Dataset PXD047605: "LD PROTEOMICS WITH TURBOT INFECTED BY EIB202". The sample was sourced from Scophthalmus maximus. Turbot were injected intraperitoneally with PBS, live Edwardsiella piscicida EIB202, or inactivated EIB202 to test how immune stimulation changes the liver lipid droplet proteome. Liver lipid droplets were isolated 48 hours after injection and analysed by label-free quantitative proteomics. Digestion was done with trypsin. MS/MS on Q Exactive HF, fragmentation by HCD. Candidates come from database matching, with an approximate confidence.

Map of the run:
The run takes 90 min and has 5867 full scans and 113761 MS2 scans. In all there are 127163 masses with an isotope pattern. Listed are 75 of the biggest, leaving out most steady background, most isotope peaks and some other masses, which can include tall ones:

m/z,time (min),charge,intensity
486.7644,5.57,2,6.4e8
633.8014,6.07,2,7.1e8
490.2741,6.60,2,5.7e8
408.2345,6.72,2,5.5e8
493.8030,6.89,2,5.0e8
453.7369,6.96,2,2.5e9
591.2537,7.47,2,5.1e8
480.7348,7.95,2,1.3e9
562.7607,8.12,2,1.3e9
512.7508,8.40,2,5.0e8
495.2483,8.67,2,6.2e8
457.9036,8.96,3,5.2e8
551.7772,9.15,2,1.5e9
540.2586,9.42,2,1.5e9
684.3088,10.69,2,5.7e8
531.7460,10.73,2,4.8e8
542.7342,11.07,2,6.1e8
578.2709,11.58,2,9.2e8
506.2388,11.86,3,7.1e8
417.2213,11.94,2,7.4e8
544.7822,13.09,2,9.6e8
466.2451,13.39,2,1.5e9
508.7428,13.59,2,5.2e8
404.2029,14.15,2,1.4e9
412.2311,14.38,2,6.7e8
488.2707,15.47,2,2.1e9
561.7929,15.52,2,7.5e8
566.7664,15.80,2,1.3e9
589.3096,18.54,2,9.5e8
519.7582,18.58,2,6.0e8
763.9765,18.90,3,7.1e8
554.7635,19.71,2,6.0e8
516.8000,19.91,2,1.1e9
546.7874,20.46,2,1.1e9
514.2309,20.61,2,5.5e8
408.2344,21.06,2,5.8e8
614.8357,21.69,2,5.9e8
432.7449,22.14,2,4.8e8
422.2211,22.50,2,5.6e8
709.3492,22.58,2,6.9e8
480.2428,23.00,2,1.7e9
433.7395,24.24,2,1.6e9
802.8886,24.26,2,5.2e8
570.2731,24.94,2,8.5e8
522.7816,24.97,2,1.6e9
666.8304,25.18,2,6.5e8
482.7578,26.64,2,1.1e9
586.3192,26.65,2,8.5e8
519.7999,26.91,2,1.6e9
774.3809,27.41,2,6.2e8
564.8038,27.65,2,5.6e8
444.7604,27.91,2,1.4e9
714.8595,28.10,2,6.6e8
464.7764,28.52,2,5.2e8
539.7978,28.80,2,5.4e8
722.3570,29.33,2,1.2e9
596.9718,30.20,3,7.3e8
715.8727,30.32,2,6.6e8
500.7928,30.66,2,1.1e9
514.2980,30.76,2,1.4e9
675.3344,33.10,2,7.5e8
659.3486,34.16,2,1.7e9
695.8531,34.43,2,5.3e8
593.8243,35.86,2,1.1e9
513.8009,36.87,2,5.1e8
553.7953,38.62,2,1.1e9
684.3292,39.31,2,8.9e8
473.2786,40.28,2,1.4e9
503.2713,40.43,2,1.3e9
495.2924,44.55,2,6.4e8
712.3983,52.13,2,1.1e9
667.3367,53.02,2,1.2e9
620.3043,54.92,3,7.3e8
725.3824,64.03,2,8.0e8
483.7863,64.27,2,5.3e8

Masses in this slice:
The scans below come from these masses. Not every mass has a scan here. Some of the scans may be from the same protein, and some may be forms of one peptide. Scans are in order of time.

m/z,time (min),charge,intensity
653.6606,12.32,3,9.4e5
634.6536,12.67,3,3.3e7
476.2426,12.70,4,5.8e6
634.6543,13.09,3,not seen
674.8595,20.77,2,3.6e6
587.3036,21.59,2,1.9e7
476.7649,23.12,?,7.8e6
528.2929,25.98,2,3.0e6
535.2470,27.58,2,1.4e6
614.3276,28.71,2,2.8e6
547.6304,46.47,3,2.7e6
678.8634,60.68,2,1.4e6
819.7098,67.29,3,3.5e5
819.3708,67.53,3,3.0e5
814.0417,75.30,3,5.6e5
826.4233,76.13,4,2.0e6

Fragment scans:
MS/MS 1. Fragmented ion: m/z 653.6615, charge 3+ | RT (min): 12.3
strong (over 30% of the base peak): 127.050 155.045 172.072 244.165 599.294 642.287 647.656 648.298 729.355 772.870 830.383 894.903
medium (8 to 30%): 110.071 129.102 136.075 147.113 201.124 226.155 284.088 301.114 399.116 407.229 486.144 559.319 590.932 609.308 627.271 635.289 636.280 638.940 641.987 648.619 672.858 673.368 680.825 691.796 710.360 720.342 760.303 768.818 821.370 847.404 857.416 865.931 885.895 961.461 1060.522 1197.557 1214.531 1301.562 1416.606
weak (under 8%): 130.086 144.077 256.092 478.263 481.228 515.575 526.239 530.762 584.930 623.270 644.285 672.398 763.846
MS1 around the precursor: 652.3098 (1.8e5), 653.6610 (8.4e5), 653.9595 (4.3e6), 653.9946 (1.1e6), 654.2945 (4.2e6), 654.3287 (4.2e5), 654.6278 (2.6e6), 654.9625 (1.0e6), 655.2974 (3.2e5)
Interpretation: EVEQEHGLGNH[+57.0215]IGLGGQK (prob. 0.20); alternatively EVEQEH[+57.0215]GLGNHIGLGGQK (prob. 0.20)
The peaks do not settle the modification site.
From: Transmembrane protein 205 (tmem205, A0A2U9CQM2), if the peptide is right
Ion assignments (first sequence):
110.071 → imm H
129.102 → y1-H2O
130.086 → y1-NH3
147.113 → y1
201.124 → a2
481.228 → b9-H2O^2
559.319 → y6
635.289 → b11-H2O^2
644.285 → b11^2
647.656 → prec-H2O^3
672.398 → y7
672.858 → y13^2
720.342 → b13-H2O^2
857.416 → y16-NH3^2
865.931 → y16^2

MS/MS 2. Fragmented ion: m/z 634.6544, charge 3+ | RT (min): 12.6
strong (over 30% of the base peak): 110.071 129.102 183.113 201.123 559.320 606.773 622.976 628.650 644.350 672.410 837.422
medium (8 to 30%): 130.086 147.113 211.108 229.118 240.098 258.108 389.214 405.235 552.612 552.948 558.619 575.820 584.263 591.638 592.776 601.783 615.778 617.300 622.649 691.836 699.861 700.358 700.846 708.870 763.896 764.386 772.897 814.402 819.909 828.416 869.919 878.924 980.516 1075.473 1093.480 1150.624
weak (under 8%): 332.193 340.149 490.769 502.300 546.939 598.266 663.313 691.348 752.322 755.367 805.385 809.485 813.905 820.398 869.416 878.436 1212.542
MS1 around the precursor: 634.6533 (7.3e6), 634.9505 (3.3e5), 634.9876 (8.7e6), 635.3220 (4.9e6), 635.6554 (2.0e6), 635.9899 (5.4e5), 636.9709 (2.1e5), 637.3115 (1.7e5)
Interpretation: EVEQEHGLGNHIGLGGQK (prob. 0.99)
From: Transmembrane protein 205 (tmem205, A0A2U9CQM2)
Ion assignments:
110.071 → imm H
129.102 → y1-H2O
130.086 → y1-NH3
147.113 → y1
201.123 → a2
211.108 → b2-H2O
229.118 → b2
240.098 → int(EQ-H2O)
258.108 → int(EQ)
332.193 → y3
340.149 → b3-H2O
389.214 → y4
405.235 → y8^2
490.769 → y10^2
502.300 → y5
558.619 → y16^3
559.320 → y6
575.820 → y12^2
591.638 → y17^3
606.773 → b11-H2O^2
615.778 → b11^2
628.650 → prec-H2O^3
644.350 → y13^2
663.313 → b12-H2O^2
672.410 → y7
699.861 → y14-H2O^2
700.358 → y14-NH3^2
708.870 → y14^2
752.322 → b6
763.896 → y15-H2O^2
764.386 → y15-NH3^2
772.897 → y15^2
805.385 → b16-H2O^2
814.402 → b16^2
828.416 → y16-H2O^2
837.422 → y16^2
869.416 → b17-H2O^2
869.919 → b17-NH3^2
1075.473 → b10-H2O
1150.624 → y12
1212.542 → b11-H2O

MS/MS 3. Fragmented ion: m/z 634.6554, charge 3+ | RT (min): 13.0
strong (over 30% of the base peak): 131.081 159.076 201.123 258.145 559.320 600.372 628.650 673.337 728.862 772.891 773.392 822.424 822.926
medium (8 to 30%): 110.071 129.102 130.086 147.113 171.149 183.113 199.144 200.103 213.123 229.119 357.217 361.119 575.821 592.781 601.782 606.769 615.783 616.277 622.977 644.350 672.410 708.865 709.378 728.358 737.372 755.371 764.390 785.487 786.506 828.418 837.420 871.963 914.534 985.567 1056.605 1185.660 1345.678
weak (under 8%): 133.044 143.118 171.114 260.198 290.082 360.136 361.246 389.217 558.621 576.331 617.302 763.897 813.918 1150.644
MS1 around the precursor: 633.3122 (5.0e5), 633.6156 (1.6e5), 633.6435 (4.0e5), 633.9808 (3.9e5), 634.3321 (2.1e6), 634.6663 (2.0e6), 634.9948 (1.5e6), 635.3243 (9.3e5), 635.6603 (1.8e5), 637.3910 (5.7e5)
Same precursor as scan 2 and at about the same time. The peaks in common include that scan's y7, y12, y12^2, y13^2, y14^2, y15^2, y16^2 and y16^3.
Interpretation: EVEQEHGLGNHIGLGGQK (prob. 0.99)
From: Transmembrane protein 205 (tmem205, A0A2U9CQM2)
Ion assignments:
110.071 → imm H
129.102 → y1-H2O
130.086 → y1-NH3
147.113 → y1
201.123 → a2
229.119 → b2
258.145 → y2-NH3
389.217 → y4
558.621 → y16^3
559.320 → y6
575.821 → y12^2
606.769 → b11-H2O^2
615.783 → b11^2
628.650 → prec-H2O^3
644.350 → y13^2
672.410 → y7
708.865 → y14^2
763.897 → y15-H2O^2
764.390 → y15-NH3^2
772.891 → y15^2
773.392 → y15^2 isotope
828.418 → y16-H2O^2
837.420 → y16^2
1150.644 → y12

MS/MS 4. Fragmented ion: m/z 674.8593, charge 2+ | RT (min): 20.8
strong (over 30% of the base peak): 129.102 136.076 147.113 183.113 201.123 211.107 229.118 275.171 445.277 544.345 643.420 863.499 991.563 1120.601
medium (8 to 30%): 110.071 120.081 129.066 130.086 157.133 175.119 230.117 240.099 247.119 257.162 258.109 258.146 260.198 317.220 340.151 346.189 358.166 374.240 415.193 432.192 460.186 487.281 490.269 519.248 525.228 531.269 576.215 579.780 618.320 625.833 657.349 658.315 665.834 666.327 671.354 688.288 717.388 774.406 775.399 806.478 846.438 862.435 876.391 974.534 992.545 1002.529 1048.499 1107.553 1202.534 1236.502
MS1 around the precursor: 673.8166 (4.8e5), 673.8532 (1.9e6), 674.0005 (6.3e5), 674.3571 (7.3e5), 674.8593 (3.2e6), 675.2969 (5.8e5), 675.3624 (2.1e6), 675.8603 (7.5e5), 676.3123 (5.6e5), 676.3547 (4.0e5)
Interpretation: EVEQGYVVAVQK (prob. 0.99)
From: Beta-2-glycoprotein 1 (SMAX5B_011944, A0A2U9AXV7)
Ion assignments:
129.102 → y1-H2O
130.086 → y1-NH3
136.076 → imm Y
147.113 → y1
201.123 → a2
211.107 → b2-H2O
229.118 → b2
240.099 → int(EQ-H2O)
257.162 → y2-H2O
258.109 → int(EQ)
258.146 → y2-NH3
275.171 → y2
340.151 → b3-H2O
374.240 → y3
445.277 → y4
525.228 → b5-H2O
544.345 → y5
643.420 → y6
688.288 → b6-H2O
806.478 → y7
863.499 → y8
974.534 → y9-NH3
991.563 → y9
1120.601 → y10

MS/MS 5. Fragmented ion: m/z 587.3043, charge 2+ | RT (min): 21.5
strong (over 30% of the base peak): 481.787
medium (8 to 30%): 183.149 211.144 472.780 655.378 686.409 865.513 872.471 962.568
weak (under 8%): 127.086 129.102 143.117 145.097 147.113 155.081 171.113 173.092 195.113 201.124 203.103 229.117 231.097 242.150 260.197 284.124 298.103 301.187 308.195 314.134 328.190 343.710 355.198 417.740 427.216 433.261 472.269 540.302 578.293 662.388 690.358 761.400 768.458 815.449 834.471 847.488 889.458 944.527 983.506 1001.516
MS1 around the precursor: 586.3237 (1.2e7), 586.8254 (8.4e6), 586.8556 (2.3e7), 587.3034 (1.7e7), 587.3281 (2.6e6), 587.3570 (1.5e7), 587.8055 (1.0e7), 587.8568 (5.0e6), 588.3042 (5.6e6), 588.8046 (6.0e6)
Interpretation: ATEGEPTDLIK (prob. 0.99)
From: Transmembrane protein 205 (tmem205, A0A2U9CQM2)
Ion assignments:
129.102 → y1-H2O
145.097 → a2
147.113 → y1
155.081 → b2-H2O
173.092 → b2
260.197 → y2
284.124 → b3-H2O
314.134 → int(PTD)
343.710 → y6^2
427.216 → int(PTDL)
540.302 → int(PTDLI)
578.293 → prec-H2O^2
686.409 → y6
815.449 → y7
872.471 → y8
983.506 → y9-H2O
1001.516 → y9

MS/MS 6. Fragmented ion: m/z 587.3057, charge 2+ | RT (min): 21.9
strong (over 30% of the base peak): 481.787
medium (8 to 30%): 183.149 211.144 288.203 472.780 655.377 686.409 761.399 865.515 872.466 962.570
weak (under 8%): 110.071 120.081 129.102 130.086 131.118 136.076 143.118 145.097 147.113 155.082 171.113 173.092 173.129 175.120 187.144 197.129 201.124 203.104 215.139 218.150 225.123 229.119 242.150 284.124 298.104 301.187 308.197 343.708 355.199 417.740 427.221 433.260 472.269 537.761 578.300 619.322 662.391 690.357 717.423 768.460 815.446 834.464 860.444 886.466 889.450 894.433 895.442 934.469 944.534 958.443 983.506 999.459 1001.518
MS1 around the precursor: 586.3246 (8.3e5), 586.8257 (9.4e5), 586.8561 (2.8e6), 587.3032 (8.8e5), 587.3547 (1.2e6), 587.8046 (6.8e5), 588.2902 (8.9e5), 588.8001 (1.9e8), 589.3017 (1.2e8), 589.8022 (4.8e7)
Same precursor as scan 5 and at about the same time. Shared peaks include scan 5's b2, y1, y6, y6^2, y7, y8 and y9.
Interpretation: ATEGEPTDLIK (prob. 0.99)
From: Transmembrane protein 205 (tmem205, A0A2U9CQM2)
Ion assignments:
129.102 → y1-H2O
130.086 → y1-NH3
145.097 → a2
147.113 → y1
155.082 → b2-H2O
173.092 → b2
284.124 → b3-H2O
343.708 → y6^2
578.300 → prec-H2O^2
686.409 → y6
815.446 → y7
872.466 → y8
983.506 → y9-H2O
1001.518 → y9

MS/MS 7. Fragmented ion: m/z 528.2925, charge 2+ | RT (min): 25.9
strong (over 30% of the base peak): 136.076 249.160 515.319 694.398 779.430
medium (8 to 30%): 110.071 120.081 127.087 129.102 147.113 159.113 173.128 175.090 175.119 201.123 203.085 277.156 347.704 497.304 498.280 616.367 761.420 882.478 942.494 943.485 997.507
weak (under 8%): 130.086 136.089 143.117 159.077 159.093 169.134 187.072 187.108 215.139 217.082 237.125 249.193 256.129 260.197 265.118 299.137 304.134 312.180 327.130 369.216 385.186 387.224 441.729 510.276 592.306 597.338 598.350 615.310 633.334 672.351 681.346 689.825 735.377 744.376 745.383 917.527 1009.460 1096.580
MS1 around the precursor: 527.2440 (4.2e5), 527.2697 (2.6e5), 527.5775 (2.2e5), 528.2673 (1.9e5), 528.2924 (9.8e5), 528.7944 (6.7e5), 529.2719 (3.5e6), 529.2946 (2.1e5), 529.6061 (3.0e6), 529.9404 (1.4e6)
Interpretation: LYYTPGTLK (prob. 0.99)
From: Transporter (F2P81_006492, A0A2U9BVG3)
Ion assignments:
129.102 → y1-H2O
130.086 → y1-NH3
136.076 → imm Y
147.113 → y1
159.077 → int(GT)
201.123 → y4-NH3^2
215.139 → int(TL)
237.125 → int(YT-CO)
249.160 → a2
256.129 → int(TPG)
260.197 → y2
265.118 → int(YT)
277.156 → b2
369.216 → int(PGTL)
497.304 → y5-H2O
515.319 → y5
616.367 → y6
761.420 → y7-H2O
779.430 → y7
942.494 → y8
Probable co-eluting peptide: AMTVSVDTSPVSVHR [z=3] - y1 175.119, b2 203.085, b3 304.134, y2 312.180, y4 498.280, y6 694.398, y8 882.478, y9 997.507, y10 1096.580

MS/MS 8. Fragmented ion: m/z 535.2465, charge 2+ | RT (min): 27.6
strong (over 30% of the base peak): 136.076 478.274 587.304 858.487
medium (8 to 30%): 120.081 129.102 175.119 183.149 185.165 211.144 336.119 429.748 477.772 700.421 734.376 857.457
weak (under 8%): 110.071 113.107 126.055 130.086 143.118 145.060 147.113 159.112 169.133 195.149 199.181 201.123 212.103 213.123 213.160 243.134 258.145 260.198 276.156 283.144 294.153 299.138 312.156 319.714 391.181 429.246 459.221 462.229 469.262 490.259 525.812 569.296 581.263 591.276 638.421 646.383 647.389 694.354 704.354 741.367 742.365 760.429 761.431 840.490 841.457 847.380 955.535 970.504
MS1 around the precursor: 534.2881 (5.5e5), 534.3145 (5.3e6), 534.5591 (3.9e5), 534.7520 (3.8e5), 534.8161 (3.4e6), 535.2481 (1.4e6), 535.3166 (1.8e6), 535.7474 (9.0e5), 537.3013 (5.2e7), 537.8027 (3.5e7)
Interpretation: DGYFPVDEK (prob. 0.99)
From: Transporter (F2P81_006492, A0A2U9BVG3)
Ion assignments:
120.081 → imm F
129.102 → y1-H2O
130.086 → y1-NH3
136.076 → imm Y
145.060 → a2
147.113 → y1
258.145 → y2-H2O
276.156 → y2
294.153 → y5^2
312.156 → int(PVD)
336.119 → b3
391.181 → y3
459.221 → int(FPVD)
490.259 → y4
569.296 → y5-H2O
587.304 → y5
734.376 → y6

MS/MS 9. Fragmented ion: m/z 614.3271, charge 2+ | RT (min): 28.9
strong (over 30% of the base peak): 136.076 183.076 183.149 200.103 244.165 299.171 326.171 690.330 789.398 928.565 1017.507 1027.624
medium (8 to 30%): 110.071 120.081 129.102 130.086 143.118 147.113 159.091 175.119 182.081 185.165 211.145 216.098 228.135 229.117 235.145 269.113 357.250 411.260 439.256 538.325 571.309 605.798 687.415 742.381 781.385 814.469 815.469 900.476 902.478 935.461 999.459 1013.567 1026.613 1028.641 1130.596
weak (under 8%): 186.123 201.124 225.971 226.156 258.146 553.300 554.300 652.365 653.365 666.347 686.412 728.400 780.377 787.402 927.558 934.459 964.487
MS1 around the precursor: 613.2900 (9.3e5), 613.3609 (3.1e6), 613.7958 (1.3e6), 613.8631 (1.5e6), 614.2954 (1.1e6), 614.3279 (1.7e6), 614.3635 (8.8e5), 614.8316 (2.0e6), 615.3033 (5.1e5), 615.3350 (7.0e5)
Interpretation: PLDIVPSTEEK (prob. 0.99)
From: Transporter (F2P81_006492, A0A2U9BVG3)
Ion assignments:
129.102 → y1-H2O
130.086 → y1-NH3
147.113 → y1
183.149 → a2
211.145 → b2
258.146 → y2-H2O
326.171 → b3
411.260 → a4
439.256 → b4
538.325 → b5
690.330 → y6
789.398 → y7
902.478 → y8
1017.507 → y9
1130.596 → y10

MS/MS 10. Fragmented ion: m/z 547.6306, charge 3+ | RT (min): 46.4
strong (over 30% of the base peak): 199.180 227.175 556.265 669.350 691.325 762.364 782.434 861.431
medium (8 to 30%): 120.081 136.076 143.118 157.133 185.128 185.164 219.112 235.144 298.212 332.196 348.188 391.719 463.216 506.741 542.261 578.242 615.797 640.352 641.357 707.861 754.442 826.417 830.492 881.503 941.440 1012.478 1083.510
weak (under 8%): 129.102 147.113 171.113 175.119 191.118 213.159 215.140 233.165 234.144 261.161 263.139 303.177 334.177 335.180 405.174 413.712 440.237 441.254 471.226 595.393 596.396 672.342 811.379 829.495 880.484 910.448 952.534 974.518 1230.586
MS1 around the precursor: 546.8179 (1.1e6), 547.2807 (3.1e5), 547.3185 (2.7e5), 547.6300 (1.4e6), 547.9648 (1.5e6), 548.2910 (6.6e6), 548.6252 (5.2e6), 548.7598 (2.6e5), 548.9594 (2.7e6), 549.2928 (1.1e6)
Interpretation: LLAIFAADGESLHQR (prob. 0.99)
From: Transporter (F2P81_006492, A0A2U9BVG3)
Ion assignments:
120.081 → imm F
175.119 → y1
199.180 → a2
227.175 → b2
298.212 → b3
303.177 → y2
332.196 → int(AIF)
405.174 → int(FAAD)
413.712 → y7^2
440.237 → y3
471.226 → y8^2
506.741 → y9^2
542.261 → y10^2
615.797 → y11^2
640.352 → y5
672.342 → y12^2
707.861 → y13^2
826.417 → y7
941.440 → y8
1012.478 → y9
1083.510 → y10
1230.586 → y11
Probable co-eluting peptide: RNPMGLIVALDDNSK [z=3] - y1 147.113, y2 234.144, y3 348.188, y4 463.216, b5 556.265, y5 578.242, b6 669.350, y6 691.325, y7 762.364, b7 782.434, y8 861.431, b8 881.503, b9 952.534, y9 974.518

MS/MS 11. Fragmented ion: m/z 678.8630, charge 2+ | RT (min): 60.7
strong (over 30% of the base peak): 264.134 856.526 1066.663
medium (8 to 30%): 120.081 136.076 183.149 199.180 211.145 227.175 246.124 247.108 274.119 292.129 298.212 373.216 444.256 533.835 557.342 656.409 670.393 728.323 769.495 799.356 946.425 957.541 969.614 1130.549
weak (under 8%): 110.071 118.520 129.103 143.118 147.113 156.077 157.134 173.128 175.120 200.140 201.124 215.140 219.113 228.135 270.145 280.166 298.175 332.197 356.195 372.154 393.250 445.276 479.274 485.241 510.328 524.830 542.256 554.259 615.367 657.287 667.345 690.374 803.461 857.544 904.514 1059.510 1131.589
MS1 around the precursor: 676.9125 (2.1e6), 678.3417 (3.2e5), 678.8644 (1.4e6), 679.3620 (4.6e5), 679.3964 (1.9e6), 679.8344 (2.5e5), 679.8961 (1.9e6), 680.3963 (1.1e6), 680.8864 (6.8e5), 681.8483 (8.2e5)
Against scan 10, this peptide measures about 284.16 Da lighter. Shared peaks include scan 10's b2 and b3. Shifted by that mass: scan 10's y3 to 156.077 (y1 here), y5 to 356.195 (y3 here), y7 to 542.256 (y5 here), y8 to 657.287 (y6 here), y9 to 728.323 (y7 here).
Interpretation: LLAIFAADGESLH (prob. 0.99)
From: Transporter (F2P81_006492, A0A2U9BVG3)
Ion assignments:
110.071 → imm H
120.081 → imm F
156.077 → y1
199.180 → a2
227.175 → b2
298.212 → b3
332.197 → int(AIF)
356.195 → y3
485.241 → y4
542.256 → y5
657.287 → y6
728.323 → y7
799.356 → y8
946.425 → y9
1059.510 → y10
1130.549 → y11

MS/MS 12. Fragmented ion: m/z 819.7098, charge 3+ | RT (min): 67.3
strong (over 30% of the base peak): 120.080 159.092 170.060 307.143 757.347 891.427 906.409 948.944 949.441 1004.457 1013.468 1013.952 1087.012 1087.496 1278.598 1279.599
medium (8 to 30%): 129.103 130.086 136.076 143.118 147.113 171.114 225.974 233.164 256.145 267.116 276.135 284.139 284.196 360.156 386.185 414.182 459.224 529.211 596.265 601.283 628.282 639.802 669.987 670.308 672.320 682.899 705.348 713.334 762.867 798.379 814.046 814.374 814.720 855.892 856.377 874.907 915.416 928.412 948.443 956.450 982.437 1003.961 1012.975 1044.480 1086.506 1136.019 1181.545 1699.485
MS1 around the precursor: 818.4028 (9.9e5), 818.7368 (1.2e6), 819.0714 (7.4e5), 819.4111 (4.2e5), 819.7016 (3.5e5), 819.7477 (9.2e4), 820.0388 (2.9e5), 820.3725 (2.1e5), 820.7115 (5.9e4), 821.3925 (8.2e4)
Interpretation: WPFDVTDAM[+15.9949]VPHGESVAFFC[+57.0215]K isolated at M+1 (prob. 0.99)
From: Beta-2-glycoprotein 1 (SMAX5B_011944, A0A2U9AXV7)
Ion assignments:
120.080 → imm F
129.103 → y1-H2O
130.086 → y1-NH3
147.113 → y1
159.092 → imm W
256.145 → a2
284.139 → b2
307.143 → y2
360.156 → int(PFD)
459.224 → int(PFDV)
601.283 → y4
639.802 → y11^2
672.320 → y5
757.347 → y20^3
762.867 → y13^2
798.379 → y14^2
855.892 → y15^2
906.409 → y16^2
928.412 → b17^2
1004.457 → y18-H2O^2
1013.468 → y18^2
1044.480 → y9
1181.545 → y10
1278.598 → y11
1279.599 → y11 isotope

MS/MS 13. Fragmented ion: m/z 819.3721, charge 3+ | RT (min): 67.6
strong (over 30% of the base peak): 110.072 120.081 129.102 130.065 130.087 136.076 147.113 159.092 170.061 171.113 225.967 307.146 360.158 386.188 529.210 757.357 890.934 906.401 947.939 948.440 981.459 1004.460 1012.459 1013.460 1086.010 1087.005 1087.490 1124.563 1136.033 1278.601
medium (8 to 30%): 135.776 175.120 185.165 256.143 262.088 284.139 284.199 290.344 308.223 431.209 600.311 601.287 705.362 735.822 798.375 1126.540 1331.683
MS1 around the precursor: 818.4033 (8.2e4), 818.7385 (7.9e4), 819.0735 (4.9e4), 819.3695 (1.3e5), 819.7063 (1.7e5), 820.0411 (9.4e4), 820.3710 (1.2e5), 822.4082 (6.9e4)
Interpretation: WPFDVTDAM[+15.9949]VPHGESVAFFC[+57.0215]K (prob. 0.90)
From: Beta-2-glycoprotein 1 (SMAX5B_011944, A0A2U9AXV7)
Ion assignments:
110.072 → imm H
120.081 → imm F
129.102 → y1-H2O
130.087 → y1-NH3
147.113 → y1
159.092 → imm W
171.113 → int(VA)
256.143 → a2
284.139 → b2
307.146 → y2
360.158 → int(PFD)
431.209 → b3
601.287 → y4
798.375 → y14^2
906.401 → y16^2
981.459 → y18-CH4SO^2
1004.460 → y18-H2O^2
1013.460 → y18^2
1087.005 → y19^2
1278.601 → y11

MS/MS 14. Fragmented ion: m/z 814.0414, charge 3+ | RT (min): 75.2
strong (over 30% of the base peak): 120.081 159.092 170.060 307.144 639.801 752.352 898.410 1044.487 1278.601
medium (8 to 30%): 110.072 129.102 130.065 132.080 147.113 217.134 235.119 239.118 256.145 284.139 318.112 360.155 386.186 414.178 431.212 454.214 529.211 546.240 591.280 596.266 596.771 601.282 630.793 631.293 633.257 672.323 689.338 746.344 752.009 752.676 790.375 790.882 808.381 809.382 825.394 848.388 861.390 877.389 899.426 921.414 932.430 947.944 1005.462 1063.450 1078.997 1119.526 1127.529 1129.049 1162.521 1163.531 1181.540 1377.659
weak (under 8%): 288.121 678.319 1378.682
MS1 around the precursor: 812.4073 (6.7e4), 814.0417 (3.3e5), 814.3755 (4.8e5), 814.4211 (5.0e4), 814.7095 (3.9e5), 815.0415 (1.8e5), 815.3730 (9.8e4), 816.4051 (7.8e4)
Against scan 13, the neutral mass is about 15.99 Da lighter. Shared peaks include that scan's b2, b3, y1, y2, y4 and y11. Moved by the same mass, divided by the ion's charge: scan 13's y14^2 to 790.375, y16^2 to 898.410, y18^2 to 1005.462, y19^2 to 1078.997.
Interpretation: WPFDVTDAMVPHGESVAFFC[+57.0215]K (prob. 0.99)
From: Beta-2-glycoprotein 1 (SMAX5B_011944, A0A2U9AXV7)
Ion assignments:
110.072 → imm H
120.081 → imm F
129.102 → y1-H2O
147.113 → y1
159.092 → imm W
235.119 → int(PH)
256.145 → a2
284.139 → b2
288.121 → int(TDA)
307.144 → y2
318.112 → int(DAM)
360.155 → int(PFD)
431.212 → b3
454.214 → y3
546.240 → b4
591.280 → y10^2
601.282 → y4
630.793 → y11-H2O^2
631.293 → y11-NH3^2
639.801 → y11^2
672.323 → y5
689.338 → y12^2
746.344 → b6
790.375 → y14^2
790.882 → y14^2 isotope
808.381 → prec-NH3^3
861.390 → b7
898.410 → y16^2
932.430 → b8
947.944 → y17^2
1005.462 → y18^2
1044.487 → y9
1063.450 → b9
1078.997 → y19^2
1127.529 → y20^2
1162.521 → b10
1163.531 → y10-H2O
1181.540 → y10
1278.601 → y11
1377.659 → y12

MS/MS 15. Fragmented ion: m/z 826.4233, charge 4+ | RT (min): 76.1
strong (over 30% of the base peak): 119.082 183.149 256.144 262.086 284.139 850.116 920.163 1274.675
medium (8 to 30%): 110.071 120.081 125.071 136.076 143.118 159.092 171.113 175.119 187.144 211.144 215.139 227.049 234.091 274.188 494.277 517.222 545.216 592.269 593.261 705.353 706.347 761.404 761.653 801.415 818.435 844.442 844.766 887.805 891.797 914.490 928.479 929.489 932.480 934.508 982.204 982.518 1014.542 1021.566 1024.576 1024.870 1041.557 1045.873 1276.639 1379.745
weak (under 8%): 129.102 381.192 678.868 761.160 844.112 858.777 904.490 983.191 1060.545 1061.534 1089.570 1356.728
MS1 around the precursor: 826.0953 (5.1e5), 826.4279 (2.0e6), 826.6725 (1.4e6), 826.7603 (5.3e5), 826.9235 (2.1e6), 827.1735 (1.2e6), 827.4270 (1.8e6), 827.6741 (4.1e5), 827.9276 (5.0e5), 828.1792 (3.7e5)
Interpretation: TC[+57.0215]PWPLPSGENSVAHLLSPTHSFSALLEVR (prob. 0.90)
From: Beta-2-glycoprotein 1 (SMAX5B_011944, A0A2U9AXV7)
Ion assignments:
110.071 → imm H
120.081 → imm F
159.092 → imm W
175.119 → y1
234.091 → a2
262.086 → b2
274.188 → y2
381.192 → int(PWP)
494.277 → int(PWPL)
517.222 → a4
545.216 → b4
678.868 → y12^2
850.116 → y24^3
887.805 → y25^3
920.163 → y26^3
1014.542 → y28^3
1021.566 → y9
1089.570 → y20^2
1274.675 → y24^2
1356.728 → y12
1379.745 → y26^2

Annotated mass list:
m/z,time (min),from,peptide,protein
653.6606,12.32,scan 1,EVEQEHGLGNH[+57.0215]IGLGGQK (only a guess),"tmem205, if the peptide is right"
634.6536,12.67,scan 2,EVEQEHGLGNHIGLGGQK,tmem205
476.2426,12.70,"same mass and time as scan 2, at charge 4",EVEQEHGLGNHIGLGGQK,tmem205
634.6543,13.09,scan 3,EVEQEHGLGNHIGLGGQK,tmem205
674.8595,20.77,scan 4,EVEQGYVVAVQK,Beta-2-glycoprotein 1 (A0A2U9AXV7)
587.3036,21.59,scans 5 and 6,ATEGEPTDLIK,tmem205
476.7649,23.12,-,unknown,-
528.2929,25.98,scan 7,LYYTPGTLK,Transporter (A0A2U9BVG3)
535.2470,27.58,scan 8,DGYFPVDEK,Transporter (A0A2U9BVG3)
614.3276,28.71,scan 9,PLDIVPSTEEK,Transporter (A0A2U9BVG3)
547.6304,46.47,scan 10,LLAIFAADGESLHQR,Transporter (A0A2U9BVG3)
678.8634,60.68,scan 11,LLAIFAADGESLH,Transporter (A0A2U9BVG3)
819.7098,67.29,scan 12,WPFDVTDAM[+15.9949]VPHGESVAFFC[+57.0215]K isolated at M+1,Beta-2-glycoprotein 1 (A0A2U9AXV7)
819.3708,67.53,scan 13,WPFDVTDAM[+15.9949]VPHGESVAFFC[+57.0215]K,Beta-2-glycoprotein 1 (A0A2U9AXV7)
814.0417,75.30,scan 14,WPFDVTDAMVPHGESVAFFC[+57.0215]K,Beta-2-glycoprotein 1 (A0A2U9AXV7)
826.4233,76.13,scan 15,TC[+57.0215]PWPLPSGENSVAHLLSPTHSFSALLEVR,Beta-2-glycoprotein 1 (A0A2U9AXV7)

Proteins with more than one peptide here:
- Scans 2, 3, 5 and 6: 2 peptides of Transmembrane protein 205 (tmem205, A0A2U9CQM2). These scans cover residues 2-12 and 119-136 of its 188 residues. Scan 1 may belong here too.
- Scans 4, 12, 13, 14 and 15: 3 peptides of Beta-2-glycoprotein 1 (SMAX5B_011944, A0A2U9AXV7). These scans cover residues 70-99, 207-218 and 279-299 of its 526 residues.
- Scans 7, 8, 9, 10 and 11: 5 peptides of Transporter (F2P81_006492, A0A2U9BVG3). These scans cover residues 16-26, 550-558, 581-595 and 601-609 of its 613 residues.